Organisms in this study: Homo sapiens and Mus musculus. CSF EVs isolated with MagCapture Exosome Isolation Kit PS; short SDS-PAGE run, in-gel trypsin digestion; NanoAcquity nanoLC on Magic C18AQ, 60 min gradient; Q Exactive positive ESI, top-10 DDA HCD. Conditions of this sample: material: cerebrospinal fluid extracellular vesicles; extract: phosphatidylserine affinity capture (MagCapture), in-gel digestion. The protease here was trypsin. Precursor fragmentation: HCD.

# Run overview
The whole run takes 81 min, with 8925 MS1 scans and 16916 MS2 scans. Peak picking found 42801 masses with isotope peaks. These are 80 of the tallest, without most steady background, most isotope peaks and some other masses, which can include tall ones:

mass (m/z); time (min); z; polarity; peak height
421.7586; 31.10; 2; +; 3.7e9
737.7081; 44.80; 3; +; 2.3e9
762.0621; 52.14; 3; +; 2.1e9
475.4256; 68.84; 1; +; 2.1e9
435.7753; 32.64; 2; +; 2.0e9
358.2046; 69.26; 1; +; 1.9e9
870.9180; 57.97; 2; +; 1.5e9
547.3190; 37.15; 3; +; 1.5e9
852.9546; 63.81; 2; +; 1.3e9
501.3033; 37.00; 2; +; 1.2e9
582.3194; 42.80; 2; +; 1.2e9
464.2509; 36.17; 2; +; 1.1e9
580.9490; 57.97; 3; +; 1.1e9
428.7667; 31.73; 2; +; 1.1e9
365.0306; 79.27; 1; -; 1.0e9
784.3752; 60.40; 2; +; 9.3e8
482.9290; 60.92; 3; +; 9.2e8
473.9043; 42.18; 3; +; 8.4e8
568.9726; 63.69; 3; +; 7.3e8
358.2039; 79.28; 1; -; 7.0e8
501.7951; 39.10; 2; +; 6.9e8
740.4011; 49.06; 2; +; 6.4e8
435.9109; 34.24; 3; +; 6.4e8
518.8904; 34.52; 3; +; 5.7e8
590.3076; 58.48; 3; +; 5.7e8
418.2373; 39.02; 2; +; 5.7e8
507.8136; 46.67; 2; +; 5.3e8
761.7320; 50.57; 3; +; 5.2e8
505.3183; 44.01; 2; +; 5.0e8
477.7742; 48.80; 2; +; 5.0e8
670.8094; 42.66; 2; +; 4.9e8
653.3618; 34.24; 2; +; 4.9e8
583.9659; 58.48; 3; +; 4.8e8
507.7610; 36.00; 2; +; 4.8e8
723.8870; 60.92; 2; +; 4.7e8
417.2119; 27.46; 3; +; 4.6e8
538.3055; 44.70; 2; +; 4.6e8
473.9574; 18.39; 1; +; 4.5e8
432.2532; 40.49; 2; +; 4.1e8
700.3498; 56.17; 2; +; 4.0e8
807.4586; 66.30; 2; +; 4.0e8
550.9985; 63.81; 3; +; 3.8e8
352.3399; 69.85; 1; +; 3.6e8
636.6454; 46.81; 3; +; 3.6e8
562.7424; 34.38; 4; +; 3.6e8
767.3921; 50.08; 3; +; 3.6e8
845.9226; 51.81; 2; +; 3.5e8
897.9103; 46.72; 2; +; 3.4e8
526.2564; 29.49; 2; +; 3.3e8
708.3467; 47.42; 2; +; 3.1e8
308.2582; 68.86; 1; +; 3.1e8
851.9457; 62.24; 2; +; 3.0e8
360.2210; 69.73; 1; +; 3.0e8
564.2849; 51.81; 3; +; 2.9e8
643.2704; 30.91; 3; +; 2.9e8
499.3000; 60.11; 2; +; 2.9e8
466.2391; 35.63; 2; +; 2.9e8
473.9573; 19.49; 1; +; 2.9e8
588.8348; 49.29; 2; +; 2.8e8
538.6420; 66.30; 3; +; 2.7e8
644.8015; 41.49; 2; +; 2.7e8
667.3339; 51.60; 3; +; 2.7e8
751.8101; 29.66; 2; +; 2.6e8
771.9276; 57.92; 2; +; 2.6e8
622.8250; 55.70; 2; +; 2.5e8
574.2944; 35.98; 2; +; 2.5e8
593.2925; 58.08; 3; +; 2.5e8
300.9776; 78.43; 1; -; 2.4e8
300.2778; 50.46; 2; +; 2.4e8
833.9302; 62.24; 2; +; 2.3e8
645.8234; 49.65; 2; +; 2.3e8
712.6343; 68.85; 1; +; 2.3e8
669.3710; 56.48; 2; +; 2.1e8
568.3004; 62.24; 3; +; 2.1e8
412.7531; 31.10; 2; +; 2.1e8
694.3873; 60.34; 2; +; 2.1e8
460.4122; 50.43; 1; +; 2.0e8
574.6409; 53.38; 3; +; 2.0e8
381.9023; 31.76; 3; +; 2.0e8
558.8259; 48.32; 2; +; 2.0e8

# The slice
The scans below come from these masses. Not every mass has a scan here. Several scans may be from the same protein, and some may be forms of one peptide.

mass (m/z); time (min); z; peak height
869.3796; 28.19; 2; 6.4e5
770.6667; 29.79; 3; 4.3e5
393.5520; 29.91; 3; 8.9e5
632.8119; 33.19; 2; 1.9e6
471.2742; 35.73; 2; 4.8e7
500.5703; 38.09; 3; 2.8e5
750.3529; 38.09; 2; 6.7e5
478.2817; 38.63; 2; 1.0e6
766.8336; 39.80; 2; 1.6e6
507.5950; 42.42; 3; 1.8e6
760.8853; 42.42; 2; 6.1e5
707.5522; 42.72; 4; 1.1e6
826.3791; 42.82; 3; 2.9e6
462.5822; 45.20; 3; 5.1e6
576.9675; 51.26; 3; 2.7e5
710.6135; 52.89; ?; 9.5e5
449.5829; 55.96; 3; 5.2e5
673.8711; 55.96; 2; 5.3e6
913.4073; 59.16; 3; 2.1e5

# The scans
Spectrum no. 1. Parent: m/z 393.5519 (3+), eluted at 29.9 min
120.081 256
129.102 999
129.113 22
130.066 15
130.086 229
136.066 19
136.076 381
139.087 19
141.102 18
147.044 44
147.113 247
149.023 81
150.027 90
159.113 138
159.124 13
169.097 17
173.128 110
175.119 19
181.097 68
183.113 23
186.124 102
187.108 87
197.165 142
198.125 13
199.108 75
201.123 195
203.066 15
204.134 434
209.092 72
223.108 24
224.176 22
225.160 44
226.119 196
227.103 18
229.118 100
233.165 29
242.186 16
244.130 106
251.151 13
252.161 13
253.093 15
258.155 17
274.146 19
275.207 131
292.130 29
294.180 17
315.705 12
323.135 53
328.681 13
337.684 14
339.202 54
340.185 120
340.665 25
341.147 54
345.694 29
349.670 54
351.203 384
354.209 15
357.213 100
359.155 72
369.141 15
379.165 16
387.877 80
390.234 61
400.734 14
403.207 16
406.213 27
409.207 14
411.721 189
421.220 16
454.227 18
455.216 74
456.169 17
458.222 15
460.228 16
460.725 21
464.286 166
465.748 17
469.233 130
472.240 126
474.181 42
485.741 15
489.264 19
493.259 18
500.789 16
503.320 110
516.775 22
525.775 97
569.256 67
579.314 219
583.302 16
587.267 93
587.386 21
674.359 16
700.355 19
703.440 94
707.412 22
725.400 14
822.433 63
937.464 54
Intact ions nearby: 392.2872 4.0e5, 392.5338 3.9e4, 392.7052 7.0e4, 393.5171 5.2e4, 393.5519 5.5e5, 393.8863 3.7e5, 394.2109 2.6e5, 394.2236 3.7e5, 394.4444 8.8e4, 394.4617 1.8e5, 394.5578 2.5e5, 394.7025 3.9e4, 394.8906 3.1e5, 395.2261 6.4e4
Peptide matches:
1. KLDN(deam)KDLFGK, 99%
Source protein: Copine-3 (CPNE3, O75131)
Annotation:
  129.10 y1-H2O
  204.13 y2
  351.20 y3
  120.08 imm. F
  147.11 y1
  130.09 y1-NH3
  579.31 y5
  201.12 internal-LD-CO
  411.72 y7++
  464.29 y4
  469.23 y8++
  472.24 b4
  340.19 b3-NH3
  244.13 internal-N(deam)K
  186.12 y2-H2O
  357.21 b3
  229.12 internal-LD
  525.78 y9++
  187.11 y2-NH3
  387.88 prec-NH3+++
  455.22 b4-NH3
  359.16 internal-DN(deam)K
  822.43 y7
  937.46 y8
  339.20 b3-H2O
  349.67 b6-NH3++
  225.16 b2-NH3
  474.18 internal-DN(deam)KD
  345.69 y6-NH3++
  406.21 b7-NH3++
  707.41 y6
  516.78 b9++
  224.18 b2-H2O
  460.73 y8-NH3++
  454.23 b4-H2O
  242.19 b2
  460.23 y8-H2O++
  403.21 y7-NH3++
  354.21 y6++

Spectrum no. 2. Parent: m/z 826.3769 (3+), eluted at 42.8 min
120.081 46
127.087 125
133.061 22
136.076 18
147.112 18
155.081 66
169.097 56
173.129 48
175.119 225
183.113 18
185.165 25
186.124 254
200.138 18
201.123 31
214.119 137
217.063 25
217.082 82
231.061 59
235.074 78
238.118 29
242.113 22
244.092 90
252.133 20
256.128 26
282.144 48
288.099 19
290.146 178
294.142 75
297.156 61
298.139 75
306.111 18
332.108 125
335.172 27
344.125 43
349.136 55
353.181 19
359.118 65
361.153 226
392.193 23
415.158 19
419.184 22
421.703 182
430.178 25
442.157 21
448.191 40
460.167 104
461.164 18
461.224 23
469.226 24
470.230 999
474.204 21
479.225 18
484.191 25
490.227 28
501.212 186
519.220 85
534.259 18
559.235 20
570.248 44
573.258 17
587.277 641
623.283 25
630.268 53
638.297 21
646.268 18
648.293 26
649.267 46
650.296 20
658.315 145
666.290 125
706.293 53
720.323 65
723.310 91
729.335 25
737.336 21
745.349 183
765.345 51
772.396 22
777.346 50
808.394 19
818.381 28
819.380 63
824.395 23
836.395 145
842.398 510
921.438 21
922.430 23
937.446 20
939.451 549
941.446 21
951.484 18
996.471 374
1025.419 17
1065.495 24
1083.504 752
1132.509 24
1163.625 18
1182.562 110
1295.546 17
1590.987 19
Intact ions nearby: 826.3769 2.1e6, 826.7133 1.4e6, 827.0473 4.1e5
Peptide matches:
1. NVM(ox)SAFGLTDDQVSGPPSAPAEDR, 99%
Source protein: Protein TFG (TFG, Q92734)
Annotation:
  470.23 y9++
  1083.50 y11
  587.28 y5
  939.45 y9
  842.40 y8
  996.47 y10
  186.12 a2
  361.15 b3
  175.12 y1
  501.21 b5-H2O
  745.35 y7
  421.70 y8++
  290.15 y2
  836.40 b8
  658.32 y6
  214.12 b2
  127.09 internal-GP-CO
  332.11 internal-TDD
  666.29 b6
  460.17 internal-TDDQ
  723.31 b7
  244.09 internal-DQ
  519.22 b5
  217.08 internal-TD
  235.07 internal-M(ox)S
  298.14 internal-PAE
  294.14 y5++
  155.08 internal-GP
  359.12 internal-DDQ
  297.16 b3-CH4SO
  231.06 internal-DD
  169.10 internal-AP
  282.14 internal-PPS
  649.27 b6-NH3
  120.08 imm. F
  570.25 y5-NH3
  344.13 b3-NH3
  238.12 internal-PSA-H2O
  490.23 y4
  818.38 b8-H2O
  256.13 internal-PSA
  217.06 internal-M(ox)S-H2O
  430.18 b4-H2O
  1132.51 y22++
  1065.50 y11-H2O
  824.40 y8-H2O
  922.43 y9-NH3
  461.22 y9-H2O++
  242.11 internal-SGP
  772.40 b8-CH4SO
  419.18 y3
  921.44 y9-H2O
  638.30 a6
  252.13 internal-GPP
  937.45 b9
  288.10 internal-M(ox)SA-H2O
  353.18 internal-PPSA
  306.11 internal-M(ox)SA
  1295.55 b12

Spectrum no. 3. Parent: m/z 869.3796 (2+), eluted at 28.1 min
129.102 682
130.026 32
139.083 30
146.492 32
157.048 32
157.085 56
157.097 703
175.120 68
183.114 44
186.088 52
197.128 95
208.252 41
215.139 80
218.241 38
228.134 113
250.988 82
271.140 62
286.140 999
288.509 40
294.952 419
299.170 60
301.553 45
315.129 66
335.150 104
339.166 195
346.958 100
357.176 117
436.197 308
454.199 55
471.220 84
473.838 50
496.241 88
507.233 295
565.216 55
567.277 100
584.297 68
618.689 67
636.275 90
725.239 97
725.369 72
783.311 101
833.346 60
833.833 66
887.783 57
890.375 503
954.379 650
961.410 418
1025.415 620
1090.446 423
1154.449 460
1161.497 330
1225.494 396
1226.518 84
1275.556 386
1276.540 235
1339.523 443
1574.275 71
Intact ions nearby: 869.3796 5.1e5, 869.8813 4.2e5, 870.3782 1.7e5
Peptide matches:
1. GVEINAEAGNM(ox)EATC(cam)R, 99%
Source protein: Delta-sarcoglycan (SGCD, Q92629)
Annotation:
  286.14 b3
  157.10 b2
  129.10 a2
  954.38 y8
  1025.42 y9
  890.38 y8-CH4SO
  1154.45 y10
  1339.52 y12
  961.41 y9-CH4SO
  1225.49 y11
  1161.50 y11-CH4SO
  436.20 y3
  507.23 y4
  339.17 internal-EIN-H2O
  357.18 internal-EIN
  228.13 internal-IN
  335.15 y2
  783.31 y6
  567.28 b6-NH3
  636.28 y5
  496.24 b5-NH3
  584.30 b6
  175.12 y1
  315.13 internal-NAE
  299.17 internal-INA
  186.09 internal-NA

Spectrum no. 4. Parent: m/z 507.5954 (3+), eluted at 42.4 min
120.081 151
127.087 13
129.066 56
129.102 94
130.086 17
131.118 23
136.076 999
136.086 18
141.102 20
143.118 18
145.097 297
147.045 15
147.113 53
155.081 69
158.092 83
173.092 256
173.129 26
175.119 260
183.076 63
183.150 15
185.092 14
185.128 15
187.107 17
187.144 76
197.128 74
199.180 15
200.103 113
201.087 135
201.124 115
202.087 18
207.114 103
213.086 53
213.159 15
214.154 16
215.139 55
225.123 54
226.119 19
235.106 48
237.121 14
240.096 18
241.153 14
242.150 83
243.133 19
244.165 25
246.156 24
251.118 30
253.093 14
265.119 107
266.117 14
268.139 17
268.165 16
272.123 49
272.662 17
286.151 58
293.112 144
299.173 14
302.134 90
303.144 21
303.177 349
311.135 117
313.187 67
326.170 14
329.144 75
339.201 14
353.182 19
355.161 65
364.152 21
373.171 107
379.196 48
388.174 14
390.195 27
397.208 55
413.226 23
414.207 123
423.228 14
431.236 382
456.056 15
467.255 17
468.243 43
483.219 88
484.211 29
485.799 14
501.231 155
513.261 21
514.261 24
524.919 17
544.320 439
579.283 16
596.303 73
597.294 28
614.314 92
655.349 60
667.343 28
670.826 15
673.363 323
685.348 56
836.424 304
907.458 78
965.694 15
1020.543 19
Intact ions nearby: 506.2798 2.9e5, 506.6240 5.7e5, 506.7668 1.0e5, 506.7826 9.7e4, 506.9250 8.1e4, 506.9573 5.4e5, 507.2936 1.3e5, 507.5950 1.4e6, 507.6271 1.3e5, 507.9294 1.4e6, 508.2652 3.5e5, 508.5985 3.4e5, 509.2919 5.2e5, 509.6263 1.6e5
Peptide matches:
1. TAEAQLAYELQGAR, 99%
Source protein: Flotillin-2 (FLOT2, Q14254)
Annotation:
  136.08 imm. Y
  544.32 y5
  431.24 y4
  303.18 y3
  673.36 y6
  836.42 y7
  145.10 a2
  175.12 y1
  173.09 b2
  501.23 b5
  293.11 internal-YE
  201.09 internal-AE
  414.21 y4-NH3
  311.14 internal-EAQ-H2O
  200.10 internal-AQ
  373.17 b4
  265.12 internal-YE-CO
  207.11 internal-AY-CO
  614.31 b6
  302.13 b3
  483.22 b5-H2O
  158.09 y1-NH3
  242.15 internal-QL
  907.46 y8
  329.14 internal-EAQ
  596.30 b6-H2O
  155.08 b2-H2O
  313.19 internal-AQL
  355.16 b4-H2O
  183.08 internal-AE-H2O
  655.35 y6-H2O
  286.15 y3-NH3
  129.07 internal-GA
  685.35 b7
  215.14 internal-EL-CO
  225.12 internal-EL-H2O
  272.12 internal-AEA
  235.11 internal-AY
  667.34 b7-H2O
  246.16 y2
  413.23 y4-H2O
  364.15 internal-AYE
  243.13 internal-EL
  1020.54 y9
  272.66 y5++
  214.15 internal-QL-CO
  185.13 internal-LA
  299.17 internal-LQG

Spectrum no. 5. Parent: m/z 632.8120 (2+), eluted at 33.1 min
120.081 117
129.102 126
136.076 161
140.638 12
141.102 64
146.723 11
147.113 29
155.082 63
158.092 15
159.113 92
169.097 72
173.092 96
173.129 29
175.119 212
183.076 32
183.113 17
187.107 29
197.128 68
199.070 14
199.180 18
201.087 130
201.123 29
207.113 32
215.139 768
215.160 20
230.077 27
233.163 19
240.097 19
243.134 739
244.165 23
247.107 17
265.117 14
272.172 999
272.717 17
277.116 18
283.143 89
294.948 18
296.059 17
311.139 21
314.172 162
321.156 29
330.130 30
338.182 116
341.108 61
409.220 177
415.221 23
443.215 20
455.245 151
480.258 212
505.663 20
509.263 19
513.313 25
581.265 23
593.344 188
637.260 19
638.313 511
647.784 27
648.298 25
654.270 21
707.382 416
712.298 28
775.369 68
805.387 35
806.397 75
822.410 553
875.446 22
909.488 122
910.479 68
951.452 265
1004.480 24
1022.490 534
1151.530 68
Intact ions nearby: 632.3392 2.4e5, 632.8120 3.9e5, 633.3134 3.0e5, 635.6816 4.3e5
Peptide matches: no peptide assigned
Part of the spectrum fits: LEAENNLAAYR/2 at m/z 632.32, with y1 175.12, b2 243.13, b3 314.17, y2 338.18, y3 409.22, b4 443.22, y4 480.26, y5 593.34, y6 707.38

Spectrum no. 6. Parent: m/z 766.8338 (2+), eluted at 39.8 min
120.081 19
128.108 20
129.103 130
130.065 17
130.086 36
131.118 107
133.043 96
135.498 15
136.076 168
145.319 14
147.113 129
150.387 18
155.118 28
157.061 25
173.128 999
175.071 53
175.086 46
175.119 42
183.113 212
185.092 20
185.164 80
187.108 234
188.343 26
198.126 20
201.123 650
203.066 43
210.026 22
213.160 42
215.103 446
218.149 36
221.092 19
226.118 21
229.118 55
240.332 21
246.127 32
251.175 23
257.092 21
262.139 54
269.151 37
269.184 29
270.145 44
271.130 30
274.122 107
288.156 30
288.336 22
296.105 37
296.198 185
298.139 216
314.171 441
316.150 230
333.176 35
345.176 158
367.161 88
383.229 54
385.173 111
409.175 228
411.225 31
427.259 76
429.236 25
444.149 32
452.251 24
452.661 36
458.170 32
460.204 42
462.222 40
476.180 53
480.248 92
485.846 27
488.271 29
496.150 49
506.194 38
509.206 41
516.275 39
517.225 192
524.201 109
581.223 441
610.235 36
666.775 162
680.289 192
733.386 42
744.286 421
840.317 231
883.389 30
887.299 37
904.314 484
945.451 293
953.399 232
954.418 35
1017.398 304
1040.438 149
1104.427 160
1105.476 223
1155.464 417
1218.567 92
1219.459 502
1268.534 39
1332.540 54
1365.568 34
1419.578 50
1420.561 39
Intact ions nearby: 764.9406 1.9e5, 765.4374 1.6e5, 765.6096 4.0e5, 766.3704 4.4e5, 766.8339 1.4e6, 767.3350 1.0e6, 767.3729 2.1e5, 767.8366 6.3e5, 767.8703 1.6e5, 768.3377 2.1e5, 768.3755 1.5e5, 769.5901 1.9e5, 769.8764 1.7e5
Peptide matches:
1. ISLN(deam)SLC(cam)YGDM(ox)DK, 99%
Source protein: Copine-3 (CPNE3, O75131)
Annotation:
  173.13 a2
  201.12 b2
  1219.46 y10
  904.31 y7
  581.22 y5
  744.29 y6
  1155.46 y10-CH4SO
  1017.40 y8
  953.40 y8-CH4SO
  840.32 y7-CH4SO
  316.15 internal-SLN(deam)
  409.18 y3
  298.14 internal-SLN(deam)-H2O
  183.11 b2-H2O
  680.29 y6-CH4SO
  517.23 y5-CH4SO
  296.20 b3-H2O
  136.08 imm. Y
  666.78 y11++
  1104.43 y9
  345.18 y3-CH4SO
  1040.44 y9-CH4SO
  129.10 y1-H2O
  147.11 y1
  524.20 y4
  274.12 internal-LC(cam)
  133.04 imm. C(cam)
  229.12 internal-LN(deam)
  1332.54 y11
  262.14 y2
  175.07 internal-N(deam)S-CO
  476.18 internal-N(deam)SLC(cam)
  1419.58 y12
  496.15 internal-C(cam)YGD
  203.07 internal-N(deam)S
  460.20 y4-CH4SO
  509.21 y8++
  506.19 y4-H2O
  887.30 y7-NH3
  610.24 y10++
  452.66 y7++
  130.09 y1-NH3
  246.13 internal-LC(cam)-CO
  444.15 y7-NH3++
  411.23 b4-H2O
  429.24 b4
  221.09 internal-YG

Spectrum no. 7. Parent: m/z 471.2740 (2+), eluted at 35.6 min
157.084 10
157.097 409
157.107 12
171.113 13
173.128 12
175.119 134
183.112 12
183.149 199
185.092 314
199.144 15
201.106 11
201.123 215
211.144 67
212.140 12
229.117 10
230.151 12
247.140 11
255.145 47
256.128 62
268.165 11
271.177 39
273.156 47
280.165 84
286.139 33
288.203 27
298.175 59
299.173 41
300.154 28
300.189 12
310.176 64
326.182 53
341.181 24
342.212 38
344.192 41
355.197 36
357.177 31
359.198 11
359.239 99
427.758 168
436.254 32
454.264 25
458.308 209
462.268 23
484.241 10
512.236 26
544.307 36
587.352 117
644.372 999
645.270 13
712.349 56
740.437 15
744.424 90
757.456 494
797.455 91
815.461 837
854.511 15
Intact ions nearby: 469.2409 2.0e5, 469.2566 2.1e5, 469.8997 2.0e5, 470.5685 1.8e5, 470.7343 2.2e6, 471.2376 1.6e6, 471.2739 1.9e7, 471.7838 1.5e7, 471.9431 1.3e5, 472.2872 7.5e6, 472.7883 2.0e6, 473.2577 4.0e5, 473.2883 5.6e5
Peptide matches:
1. SPLGEVAIR, 99%
Source protein: Copine-3 (CPNE3, O75131)
Annotation:
  644.37 y6
  757.46 y7
  157.10 a2
  185.09 b2
  201.12 internal-EV-CO
  458.31 y4
  183.15 internal-PL-CO
  427.76 y8++
  175.12 y1
  587.35 y5
  359.24 y3
  280.17 b3-H2O
  211.14 internal-PL
  298.18 b3
  271.18 y2-NH3
  342.21 y3-NH3
  355.20 b4
  286.14 internal-GEV
  357.18 internal-GEVA
  300.15 internal-LGE
  288.20 y2
  462.27 prec-H2O++
  854.51 y8
  171.11 internal-LG
  157.11 y1-H2O
  268.17 internal-PLG
  229.12 internal-EV
  484.24 b5

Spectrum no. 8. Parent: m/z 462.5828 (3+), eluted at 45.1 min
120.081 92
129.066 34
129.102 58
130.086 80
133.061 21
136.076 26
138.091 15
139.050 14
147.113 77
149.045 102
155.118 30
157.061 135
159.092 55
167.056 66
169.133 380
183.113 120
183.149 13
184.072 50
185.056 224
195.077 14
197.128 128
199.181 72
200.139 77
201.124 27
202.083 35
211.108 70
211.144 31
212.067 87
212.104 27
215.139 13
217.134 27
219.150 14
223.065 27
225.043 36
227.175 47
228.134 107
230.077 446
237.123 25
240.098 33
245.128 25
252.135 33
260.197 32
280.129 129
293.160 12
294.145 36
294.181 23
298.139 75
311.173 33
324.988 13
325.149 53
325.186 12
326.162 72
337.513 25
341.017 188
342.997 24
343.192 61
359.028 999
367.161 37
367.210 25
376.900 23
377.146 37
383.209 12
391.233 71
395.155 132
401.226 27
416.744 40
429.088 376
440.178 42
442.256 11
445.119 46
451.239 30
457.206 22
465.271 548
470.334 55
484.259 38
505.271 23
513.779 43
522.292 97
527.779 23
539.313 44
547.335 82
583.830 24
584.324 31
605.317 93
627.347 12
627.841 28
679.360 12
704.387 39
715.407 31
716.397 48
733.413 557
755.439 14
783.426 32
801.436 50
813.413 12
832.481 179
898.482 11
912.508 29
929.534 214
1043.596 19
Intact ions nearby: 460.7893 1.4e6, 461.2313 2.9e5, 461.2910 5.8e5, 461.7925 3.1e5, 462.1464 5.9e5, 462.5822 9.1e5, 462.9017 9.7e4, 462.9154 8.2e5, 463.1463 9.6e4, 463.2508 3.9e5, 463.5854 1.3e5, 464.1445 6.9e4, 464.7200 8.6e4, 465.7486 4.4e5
Peptide matches:
1. NN(deam)LNPVWRPFK, 55%
2. N(deam)NLNPVWRPFK, 45%
Source protein: Copine-3 (CPNE3, O75131)
Annotation (best match):
  733.41 y5
  465.27 y7++
  230.08 b2
  929.53 y7
  832.48 y6
  522.29 y8++
  120.08 imm. F
  212.07 b2-H2O
  547.34 y4
  130.09 y1-NH3
  147.11 y1
  391.23 y3
  129.10 y1-H2O
  159.09 imm. W
  325.15 b3-H2O
  513.78 y8-NH3++
  440.18 b4-NH3
  416.74 y6++
  202.08 a2
  311.17 internal-NPV
  783.43 internal-PVWRPF
  912.51 y7-NH3
  401.23 internal-RPF
  367.21 y5++
  294.18 y2
  457.21 b4
  383.21 internal-PVW
  325.19 internal-LNP
  442.26 internal-VWR

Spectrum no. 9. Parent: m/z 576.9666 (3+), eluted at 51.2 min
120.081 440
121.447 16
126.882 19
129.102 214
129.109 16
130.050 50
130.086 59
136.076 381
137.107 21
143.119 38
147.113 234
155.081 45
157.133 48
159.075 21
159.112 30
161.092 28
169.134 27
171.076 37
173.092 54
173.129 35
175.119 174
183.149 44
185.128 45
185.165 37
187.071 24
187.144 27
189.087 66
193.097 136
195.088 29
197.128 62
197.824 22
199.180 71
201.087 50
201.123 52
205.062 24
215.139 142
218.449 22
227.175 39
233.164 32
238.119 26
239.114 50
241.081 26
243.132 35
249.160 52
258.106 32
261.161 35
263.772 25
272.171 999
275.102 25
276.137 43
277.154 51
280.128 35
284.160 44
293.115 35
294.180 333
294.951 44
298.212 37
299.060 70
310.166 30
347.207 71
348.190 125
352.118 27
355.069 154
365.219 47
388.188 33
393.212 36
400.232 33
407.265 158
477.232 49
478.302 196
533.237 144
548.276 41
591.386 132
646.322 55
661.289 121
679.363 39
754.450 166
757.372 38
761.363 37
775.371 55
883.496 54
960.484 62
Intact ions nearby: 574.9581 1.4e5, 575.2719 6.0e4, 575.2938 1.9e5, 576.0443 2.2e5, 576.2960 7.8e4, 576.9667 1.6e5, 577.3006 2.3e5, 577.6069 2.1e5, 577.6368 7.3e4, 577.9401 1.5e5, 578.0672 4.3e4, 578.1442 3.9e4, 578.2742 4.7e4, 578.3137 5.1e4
Peptide matches:
1. M(ox)KQELEAEYLAIFK, 99%
Source protein: Sorting nexin-6 (SNX6, Q9UNH7) (or a close relative)
Annotation:
  120.08 imm. F
  136.08 imm. Y
  294.18 y2
  147.11 y1
  129.10 y1-H2O
  478.30 y4
  754.45 y6
  407.27 y3
  533.24 b4
  591.39 y5
  348.19 internal-YLA
  130.09 y1-NH3
  646.32 b5
  775.37 b6
  883.50 y7
  277.15 y2-NH3
  477.23 internal-AEYL
  276.14 b2
  298.21 internal-LAI
  388.19 b6++

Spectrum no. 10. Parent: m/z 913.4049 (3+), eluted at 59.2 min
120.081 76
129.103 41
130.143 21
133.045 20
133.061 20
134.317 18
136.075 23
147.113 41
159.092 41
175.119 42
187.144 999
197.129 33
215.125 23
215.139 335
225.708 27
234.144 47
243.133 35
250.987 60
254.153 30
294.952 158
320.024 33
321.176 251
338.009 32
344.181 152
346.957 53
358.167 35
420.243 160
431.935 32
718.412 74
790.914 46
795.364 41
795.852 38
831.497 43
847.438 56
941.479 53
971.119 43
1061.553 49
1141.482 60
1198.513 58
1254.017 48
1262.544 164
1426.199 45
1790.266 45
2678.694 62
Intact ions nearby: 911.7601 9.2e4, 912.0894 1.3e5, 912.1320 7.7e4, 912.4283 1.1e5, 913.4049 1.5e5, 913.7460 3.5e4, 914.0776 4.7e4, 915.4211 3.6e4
Peptide matches:
1. TIELSDDDFLGEC(cam)EC(cam)TLGQIVSSK and a sodium ion in place of a proton (+21.982 Da), position not fixed by the fragments, 40%
2. something else, 60%
Source protein: Copine-3 (CPNE3, O75131), if the peptide is right
Annotation:
  187.14 a2
  215.14 b2
  321.18 y3
  1262.54 y22++
  420.24 y4
  344.18 b3
  120.08 imm. F
  718.41 y7
  1141.48 y20++
  1254.02 y22-NH3++
  234.14 y2
  831.50 y8
  129.10 y1-H2O
  147.11 y1
  243.13 internal-IE
  197.13 b2-H2O

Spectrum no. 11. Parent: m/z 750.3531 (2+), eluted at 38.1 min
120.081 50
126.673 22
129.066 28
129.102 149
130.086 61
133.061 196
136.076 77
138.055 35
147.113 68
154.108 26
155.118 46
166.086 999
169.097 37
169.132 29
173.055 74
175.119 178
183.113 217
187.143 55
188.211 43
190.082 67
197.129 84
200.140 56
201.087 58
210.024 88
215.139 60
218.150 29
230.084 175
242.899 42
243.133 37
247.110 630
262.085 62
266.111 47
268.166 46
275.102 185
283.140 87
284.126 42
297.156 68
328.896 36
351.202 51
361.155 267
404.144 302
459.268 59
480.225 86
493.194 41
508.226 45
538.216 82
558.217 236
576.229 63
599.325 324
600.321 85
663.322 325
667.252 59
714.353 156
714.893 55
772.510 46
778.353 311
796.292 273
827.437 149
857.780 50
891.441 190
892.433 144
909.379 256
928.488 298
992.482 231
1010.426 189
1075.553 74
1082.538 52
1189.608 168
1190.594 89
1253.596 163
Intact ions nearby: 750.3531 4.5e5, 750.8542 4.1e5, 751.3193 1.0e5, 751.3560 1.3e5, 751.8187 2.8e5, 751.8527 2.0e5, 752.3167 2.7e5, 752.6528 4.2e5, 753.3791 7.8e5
Peptide matches:
1. VM(ox)NFTIDGM(ox)GNLR, 99%
Source protein: Delta-sarcoglycan (SGCD, Q92629)
Annotation:
  247.11 b2
  663.32 y6
  599.33 y6-CH4SO
  778.35 y7
  928.49 y9-CH4SO
  361.16 b3
  992.48 y9
  183.11 b2-CH4SO
  891.44 y8
  175.12 y1
  1253.60 y11
  714.35 y7-CH4SO
  827.44 y8-CH4SO
  480.23 a4
  1075.55 y10-CH4SO
  297.16 b3-CH4SO
  262.09 internal-GM(ox)G
  459.27 y4
  120.08 imm. F
  508.23 b4

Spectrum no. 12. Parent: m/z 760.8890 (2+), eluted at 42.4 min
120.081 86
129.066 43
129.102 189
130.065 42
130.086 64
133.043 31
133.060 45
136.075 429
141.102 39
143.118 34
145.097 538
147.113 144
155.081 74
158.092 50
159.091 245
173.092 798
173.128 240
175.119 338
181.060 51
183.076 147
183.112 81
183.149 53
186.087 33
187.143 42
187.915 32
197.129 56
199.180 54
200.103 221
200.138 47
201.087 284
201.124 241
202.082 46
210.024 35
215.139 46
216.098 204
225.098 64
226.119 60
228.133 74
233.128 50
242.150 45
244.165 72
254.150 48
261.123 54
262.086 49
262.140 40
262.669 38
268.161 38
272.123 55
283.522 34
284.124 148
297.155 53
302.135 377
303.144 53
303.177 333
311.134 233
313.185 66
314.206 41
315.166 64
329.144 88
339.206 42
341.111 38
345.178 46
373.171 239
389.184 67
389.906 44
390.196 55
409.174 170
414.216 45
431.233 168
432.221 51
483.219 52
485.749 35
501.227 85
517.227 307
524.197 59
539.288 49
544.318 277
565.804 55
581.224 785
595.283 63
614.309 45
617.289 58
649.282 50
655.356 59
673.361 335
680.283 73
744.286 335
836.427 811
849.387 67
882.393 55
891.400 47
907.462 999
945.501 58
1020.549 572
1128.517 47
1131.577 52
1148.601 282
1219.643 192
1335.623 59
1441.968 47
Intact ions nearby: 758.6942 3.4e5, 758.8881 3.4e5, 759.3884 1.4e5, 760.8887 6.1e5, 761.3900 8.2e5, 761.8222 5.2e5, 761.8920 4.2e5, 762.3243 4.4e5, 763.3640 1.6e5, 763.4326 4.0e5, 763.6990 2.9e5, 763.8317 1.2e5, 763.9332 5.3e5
The same neutral mass as scan 4, at another charge and at about the same time. The peaks in common include scan 4's y1, y3, y4, y5, y6, y7, y8 and y9.
Peptide matches:
1. TAEAQLAYELQGAR, 99%
Source protein: Flotillin-2 (FLOT2, Q14254)
Annotation:
  907.46 y8
  836.43 y7
  173.09 b2
  1020.55 y9
  145.10 a2
  136.08 imm. Y
  302.14 b3
  175.12 y1
  673.36 y6
  303.18 y3
  201.09 internal-AE
  1148.60 y10
  544.32 y5
  373.17 b4
  311.13 internal-EAQ-H2O
  200.10 internal-AQ
  1219.64 y11
  431.23 y4
  284.12 b3-H2O
  183.08 internal-AE-H2O
  329.14 internal-EAQ
  501.23 b5
  155.08 b2-H2O
  313.19 internal-AQL
  655.36 y6-H2O
  272.12 internal-AEA
  565.80 y10-H2O++
  483.22 b5-H2O
  1131.58 y10-NH3
  158.09 y1-NH3
  345.18 a4
  242.15 internal-QL
  614.31 b6
  129.07 internal-GA
  186.09 internal-QG

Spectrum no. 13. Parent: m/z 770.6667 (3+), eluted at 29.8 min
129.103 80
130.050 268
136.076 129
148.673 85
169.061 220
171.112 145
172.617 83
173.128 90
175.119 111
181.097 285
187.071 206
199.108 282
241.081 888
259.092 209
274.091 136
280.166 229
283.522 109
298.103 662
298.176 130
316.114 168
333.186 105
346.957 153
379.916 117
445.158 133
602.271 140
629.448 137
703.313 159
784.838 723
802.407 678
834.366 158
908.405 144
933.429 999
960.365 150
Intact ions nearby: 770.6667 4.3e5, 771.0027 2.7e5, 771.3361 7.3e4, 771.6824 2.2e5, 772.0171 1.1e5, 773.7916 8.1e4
Peptide matches:
1. EGEEPTVYSDEE(me)EPKDESAR, 30%
2. EGEEPTVYSDEEE(me)PKDESAR, 30%
3. EGEEPTVYSDE(me)EEPKDESAR, 30%
Source protein: Membrane-associated progesterone receptor component 1 (PGRMC1, O00264)
Annotation (best match):
  933.43 y16++
  241.08 internal-EE-H2O
  784.84 y13++
  802.41 y7
  298.10 b3-H2O
  181.10 internal-PT-H2O
  199.11 internal-PT
  280.17 internal-PTV-H2O
  169.06 b2-H2O
  259.09 internal-EE
  187.07 b2
  316.11 b3
  703.31 y12++
  834.37 y14++
  171.11 internal-PT-CO
  602.27 y10++
  445.16 b4
  298.18 internal-PTV
  136.08 imm. Y
  175.12 y1
  333.19 y3

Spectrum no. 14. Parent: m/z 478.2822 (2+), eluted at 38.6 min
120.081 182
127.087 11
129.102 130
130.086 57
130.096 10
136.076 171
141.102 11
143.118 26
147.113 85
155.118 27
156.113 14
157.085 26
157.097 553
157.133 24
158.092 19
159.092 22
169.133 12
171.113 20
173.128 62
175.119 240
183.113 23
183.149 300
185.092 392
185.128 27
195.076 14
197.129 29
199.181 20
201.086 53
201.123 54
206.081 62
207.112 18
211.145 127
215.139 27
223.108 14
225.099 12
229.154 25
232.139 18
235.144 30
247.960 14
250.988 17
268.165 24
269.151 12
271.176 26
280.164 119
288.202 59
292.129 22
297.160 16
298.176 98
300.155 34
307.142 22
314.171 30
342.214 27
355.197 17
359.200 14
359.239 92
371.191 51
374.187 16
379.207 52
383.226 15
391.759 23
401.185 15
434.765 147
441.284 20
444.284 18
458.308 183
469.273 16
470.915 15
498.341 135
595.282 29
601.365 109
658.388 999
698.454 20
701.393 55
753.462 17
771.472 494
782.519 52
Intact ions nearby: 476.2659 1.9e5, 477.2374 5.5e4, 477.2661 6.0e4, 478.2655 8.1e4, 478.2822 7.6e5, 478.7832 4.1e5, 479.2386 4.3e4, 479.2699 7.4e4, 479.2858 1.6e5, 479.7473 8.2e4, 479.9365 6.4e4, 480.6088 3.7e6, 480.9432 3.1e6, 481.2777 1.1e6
Compared with scan 7, this peptide measures about 14.02 Da heavier. Shared peaks include scan 7's b2, b3, b4, y1, y2, y3 and y4. Shifted by that mass, divided by the ion's charge: scan 7's y5 to 601.37, y6 to 658.39, y7 to 771.47, y8++ to 434.77.
Peptide matches:
1. SPLGE(me)VAIR, 90%
Source protein: Copine-3 (CPNE3, O75131)
Annotation:
  658.39 y6
  157.10 a2
  771.47 y7
  185.09 b2
  183.15 internal-PL-CO
  175.12 y1
  458.31 y4
  434.77 y8++
  211.15 internal-PL
  280.16 b3-H2O
  601.37 y5
  298.18 b3
  359.24 y3
  288.20 y2
  201.09 internal-GE(me)
  371.19 internal-GE(me)VA
  300.16 internal-GE(me)V
  314.17 internal-LGE(me)
  342.21 y3-NH3
  185.13 internal-AI
  271.18 y2-NH3
  143.12 internal-LG-CO
  268.17 internal-PLG
  157.13 internal-AI-CO
  171.11 internal-LG
  441.28 y4-NH3
  158.09 y1-NH3
  753.46 y7-H2O
  355.20 b4
  469.27 prec-H2O++

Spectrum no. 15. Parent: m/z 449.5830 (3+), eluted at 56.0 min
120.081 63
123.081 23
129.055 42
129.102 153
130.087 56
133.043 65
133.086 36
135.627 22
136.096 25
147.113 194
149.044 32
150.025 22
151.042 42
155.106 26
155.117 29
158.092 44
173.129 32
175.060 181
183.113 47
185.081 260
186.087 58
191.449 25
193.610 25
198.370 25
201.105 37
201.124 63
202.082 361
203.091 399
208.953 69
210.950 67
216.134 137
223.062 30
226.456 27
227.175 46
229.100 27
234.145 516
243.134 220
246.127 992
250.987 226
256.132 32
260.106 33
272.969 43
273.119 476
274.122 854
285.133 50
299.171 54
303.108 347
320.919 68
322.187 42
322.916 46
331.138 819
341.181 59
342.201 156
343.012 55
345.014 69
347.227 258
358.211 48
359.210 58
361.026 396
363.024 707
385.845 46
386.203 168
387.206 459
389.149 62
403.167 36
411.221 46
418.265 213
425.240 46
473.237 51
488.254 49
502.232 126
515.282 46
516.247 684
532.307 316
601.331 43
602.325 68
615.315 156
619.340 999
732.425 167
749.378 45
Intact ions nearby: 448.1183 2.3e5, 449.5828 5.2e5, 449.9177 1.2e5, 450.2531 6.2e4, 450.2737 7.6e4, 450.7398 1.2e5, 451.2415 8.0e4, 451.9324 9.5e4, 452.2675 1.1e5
Peptide matches:
1. C(cam)IIEVLSNALSK, 99%
Source protein: Secretogranin-1 (CHGB, P05060)
Annotation:
  619.34 y6
  246.13 a2
  274.12 b2
  516.25 b4
  234.15 y2
  273.12 internal-SNA
  387.21 b3
  202.08 internal-SN
  532.31 y5
  347.23 y3
  243.13 internal-IE
  418.27 y4
  147.11 y1
  386.20 internal-LSNA
  732.43 y7
  342.20 internal-IEV
  615.32 b5
  129.10 y1-H2O
  216.13 y2-H2O
  133.04 a1
  201.12 y4-NH3++
  186.09 internal-NA
  359.21 a3
  130.09 y1-NH3
  299.17 internal-NAL
  488.25 a4
  227.18 internal-II
  515.28 y5-NH3
  158.09 internal-NA-CO
  601.33 y6-H2O

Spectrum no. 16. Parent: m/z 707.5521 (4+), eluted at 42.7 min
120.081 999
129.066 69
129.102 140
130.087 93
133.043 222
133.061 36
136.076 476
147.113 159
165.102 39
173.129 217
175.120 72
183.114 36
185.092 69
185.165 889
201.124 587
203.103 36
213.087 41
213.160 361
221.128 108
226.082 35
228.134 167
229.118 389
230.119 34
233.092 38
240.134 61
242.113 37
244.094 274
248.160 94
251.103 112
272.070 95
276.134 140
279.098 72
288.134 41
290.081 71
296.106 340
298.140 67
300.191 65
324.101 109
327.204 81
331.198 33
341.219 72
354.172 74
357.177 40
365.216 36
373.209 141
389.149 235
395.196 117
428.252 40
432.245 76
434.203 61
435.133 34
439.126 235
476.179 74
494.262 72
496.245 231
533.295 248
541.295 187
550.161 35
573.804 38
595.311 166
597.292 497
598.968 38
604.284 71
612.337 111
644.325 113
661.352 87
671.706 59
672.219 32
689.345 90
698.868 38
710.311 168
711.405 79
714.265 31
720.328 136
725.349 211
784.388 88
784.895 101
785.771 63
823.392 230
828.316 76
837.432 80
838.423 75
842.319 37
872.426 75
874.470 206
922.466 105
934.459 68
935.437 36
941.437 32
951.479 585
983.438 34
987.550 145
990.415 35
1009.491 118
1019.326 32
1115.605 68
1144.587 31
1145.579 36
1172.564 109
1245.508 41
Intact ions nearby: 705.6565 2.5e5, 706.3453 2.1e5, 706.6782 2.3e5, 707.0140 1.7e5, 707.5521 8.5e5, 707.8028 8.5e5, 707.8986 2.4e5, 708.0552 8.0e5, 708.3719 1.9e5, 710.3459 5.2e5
Peptide matches:
1. VEC(cam)YDYDNDGSHDLIGTFQTTM(ox)TK via the M+1 peak, 99%
Source protein: Copine-3 (CPNE3, O75131)
Annotation:
  120.08 imm. F
  201.12 a2
  597.29 y5
  136.08 imm. Y
  229.12 b2
  533.30 y5-CH4SO
  389.15 b3
  439.13 internal-C(cam)YD
  496.25 y4
  133.04 imm. C(cam)
  725.35 y6
  147.11 y1
  129.10 y1-H2O
  395.20 y3
  248.16 y2
  130.09 y1-NH3
  661.35 y6-CH4SO
  432.25 y4-CH4SO
  872.43 y7
  354.17 y6-H2O++
  785.77 b13++
  434.20 internal-GTFQ
  842.32 b14++
  331.20 y3-CH4SO
  941.44 y17++

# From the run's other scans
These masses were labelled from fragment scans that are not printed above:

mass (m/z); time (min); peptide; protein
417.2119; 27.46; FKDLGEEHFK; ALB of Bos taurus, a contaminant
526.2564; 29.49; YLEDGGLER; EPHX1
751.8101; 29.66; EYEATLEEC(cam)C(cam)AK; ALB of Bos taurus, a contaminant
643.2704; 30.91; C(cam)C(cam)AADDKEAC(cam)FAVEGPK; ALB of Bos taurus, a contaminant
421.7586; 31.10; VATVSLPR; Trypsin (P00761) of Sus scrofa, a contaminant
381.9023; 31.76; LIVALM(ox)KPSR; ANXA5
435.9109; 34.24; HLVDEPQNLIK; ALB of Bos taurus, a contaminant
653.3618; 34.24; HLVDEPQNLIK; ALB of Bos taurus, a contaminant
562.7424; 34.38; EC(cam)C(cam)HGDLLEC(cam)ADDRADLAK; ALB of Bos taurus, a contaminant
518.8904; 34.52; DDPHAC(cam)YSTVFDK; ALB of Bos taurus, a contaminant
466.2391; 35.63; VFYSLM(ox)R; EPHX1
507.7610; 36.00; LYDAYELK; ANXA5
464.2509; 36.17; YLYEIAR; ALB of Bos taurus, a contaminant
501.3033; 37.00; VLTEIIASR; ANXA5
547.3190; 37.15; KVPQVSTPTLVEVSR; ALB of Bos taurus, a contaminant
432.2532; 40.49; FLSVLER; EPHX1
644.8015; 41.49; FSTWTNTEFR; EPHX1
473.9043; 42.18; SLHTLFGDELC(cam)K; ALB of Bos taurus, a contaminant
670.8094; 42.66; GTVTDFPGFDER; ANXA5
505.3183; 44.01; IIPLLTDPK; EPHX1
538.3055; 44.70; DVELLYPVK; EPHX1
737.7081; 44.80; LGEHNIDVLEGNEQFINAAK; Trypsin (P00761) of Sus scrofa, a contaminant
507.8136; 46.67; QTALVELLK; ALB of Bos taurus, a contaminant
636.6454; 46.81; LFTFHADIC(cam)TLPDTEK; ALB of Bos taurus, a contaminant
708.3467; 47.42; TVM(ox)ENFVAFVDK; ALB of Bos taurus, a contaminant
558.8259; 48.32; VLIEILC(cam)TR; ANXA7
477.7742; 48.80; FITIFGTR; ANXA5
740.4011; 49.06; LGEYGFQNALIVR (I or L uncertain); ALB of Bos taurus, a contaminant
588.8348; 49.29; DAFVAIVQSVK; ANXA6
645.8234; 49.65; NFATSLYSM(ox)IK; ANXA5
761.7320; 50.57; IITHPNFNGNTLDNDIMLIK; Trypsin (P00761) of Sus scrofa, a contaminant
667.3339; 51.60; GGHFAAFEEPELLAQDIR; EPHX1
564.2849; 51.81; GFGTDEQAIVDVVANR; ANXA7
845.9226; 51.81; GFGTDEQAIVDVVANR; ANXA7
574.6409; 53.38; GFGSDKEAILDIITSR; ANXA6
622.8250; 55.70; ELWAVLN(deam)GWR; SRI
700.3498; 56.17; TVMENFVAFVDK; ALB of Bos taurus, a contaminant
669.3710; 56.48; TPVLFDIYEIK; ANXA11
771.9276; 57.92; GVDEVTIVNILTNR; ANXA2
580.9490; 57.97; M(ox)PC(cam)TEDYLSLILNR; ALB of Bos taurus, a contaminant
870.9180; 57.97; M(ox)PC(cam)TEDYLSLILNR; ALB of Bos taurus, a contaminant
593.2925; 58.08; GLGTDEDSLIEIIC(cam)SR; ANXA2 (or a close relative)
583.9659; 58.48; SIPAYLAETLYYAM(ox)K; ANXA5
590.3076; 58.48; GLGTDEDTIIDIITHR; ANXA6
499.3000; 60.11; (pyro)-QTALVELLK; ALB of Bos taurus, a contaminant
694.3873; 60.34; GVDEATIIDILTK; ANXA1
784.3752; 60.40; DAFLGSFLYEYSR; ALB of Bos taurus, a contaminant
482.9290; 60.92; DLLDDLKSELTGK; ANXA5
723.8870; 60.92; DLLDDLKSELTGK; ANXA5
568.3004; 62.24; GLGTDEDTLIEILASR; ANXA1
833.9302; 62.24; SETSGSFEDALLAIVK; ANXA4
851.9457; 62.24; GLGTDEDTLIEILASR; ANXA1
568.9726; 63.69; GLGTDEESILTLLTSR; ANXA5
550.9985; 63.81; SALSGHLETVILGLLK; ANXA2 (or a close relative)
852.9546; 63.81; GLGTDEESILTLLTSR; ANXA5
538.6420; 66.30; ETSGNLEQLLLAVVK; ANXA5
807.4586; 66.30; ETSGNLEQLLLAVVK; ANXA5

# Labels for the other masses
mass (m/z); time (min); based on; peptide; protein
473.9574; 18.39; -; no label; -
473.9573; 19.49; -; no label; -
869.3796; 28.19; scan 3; GVEINAEAGNM(ox)EATC(cam)R; SGCD
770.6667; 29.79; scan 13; EGEEPTVYSDEE(me)EPKDESAR (site uncertain); PGRMC1
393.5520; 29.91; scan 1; KLDN(deam)KDLFGK; CPNE3
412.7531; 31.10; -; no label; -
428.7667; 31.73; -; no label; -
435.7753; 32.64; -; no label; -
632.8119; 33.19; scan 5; no label; -
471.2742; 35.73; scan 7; SPLGEVAIR; CPNE3
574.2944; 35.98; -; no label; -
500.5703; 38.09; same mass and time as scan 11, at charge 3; VM(ox)NFTIDGM(ox)GNLR; SGCD
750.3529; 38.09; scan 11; VM(ox)NFTIDGM(ox)GNLR; SGCD
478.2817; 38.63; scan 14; SPLGE(me)VAIR; CPNE3
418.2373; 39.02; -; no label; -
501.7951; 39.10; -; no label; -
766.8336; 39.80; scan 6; ISLN(deam)SLC(cam)YGDM(ox)DK; CPNE3
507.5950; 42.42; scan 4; TAEAQLAYELQGAR; FLOT2
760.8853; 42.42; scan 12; TAEAQLAYELQGAR; FLOT2
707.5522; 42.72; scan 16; VEC(cam)YDYDNDGSHDLIGTFQTTM(ox)TK via the M+1 peak; CPNE3
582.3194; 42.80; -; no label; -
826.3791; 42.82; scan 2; NVM(ox)SAFGLTDDQVSGPPSAPAEDR; TFG
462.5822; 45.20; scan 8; NN(deam)LNPVWRPFK (site uncertain); CPNE3
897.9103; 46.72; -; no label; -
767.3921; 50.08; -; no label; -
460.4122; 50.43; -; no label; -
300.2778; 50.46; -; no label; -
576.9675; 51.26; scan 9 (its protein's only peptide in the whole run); M(ox)KQELEAEYLAIFK; SNX6 (or a close relative) (rests on one peptide)
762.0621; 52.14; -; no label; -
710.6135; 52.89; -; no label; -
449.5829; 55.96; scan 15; C(cam)IIEVLSNALSK; CHGB
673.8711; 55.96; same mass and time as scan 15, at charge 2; C(cam)IIEVLSNALSK; CHGB
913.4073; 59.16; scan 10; TIELSDDDFLGEC(cam)EC(cam)TLGQIVSSK with a sodium ion in place of a proton (+21.982 Da); the site is not settled (only a guess); CPNE3, if the peptide is right
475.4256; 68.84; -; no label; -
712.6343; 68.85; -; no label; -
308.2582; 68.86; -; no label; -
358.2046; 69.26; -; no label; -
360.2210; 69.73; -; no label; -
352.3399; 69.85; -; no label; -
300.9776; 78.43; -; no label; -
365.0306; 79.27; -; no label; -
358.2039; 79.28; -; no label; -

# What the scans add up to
- Scans 1, 6, 7, 8, 14 and 16: 5 peptides of Copine-3 (CPNE3, O75131). These scans cover residues 149-158, 185-208, 212-235 and 476-484 of its 537 residues. Scan 10 may belong here too.
- Scans 3 and 11: 2 peptides of Delta-sarcoglycan (SGCD, Q92629). These scans cover residues 58-70 and 206-221 of its 289 residues.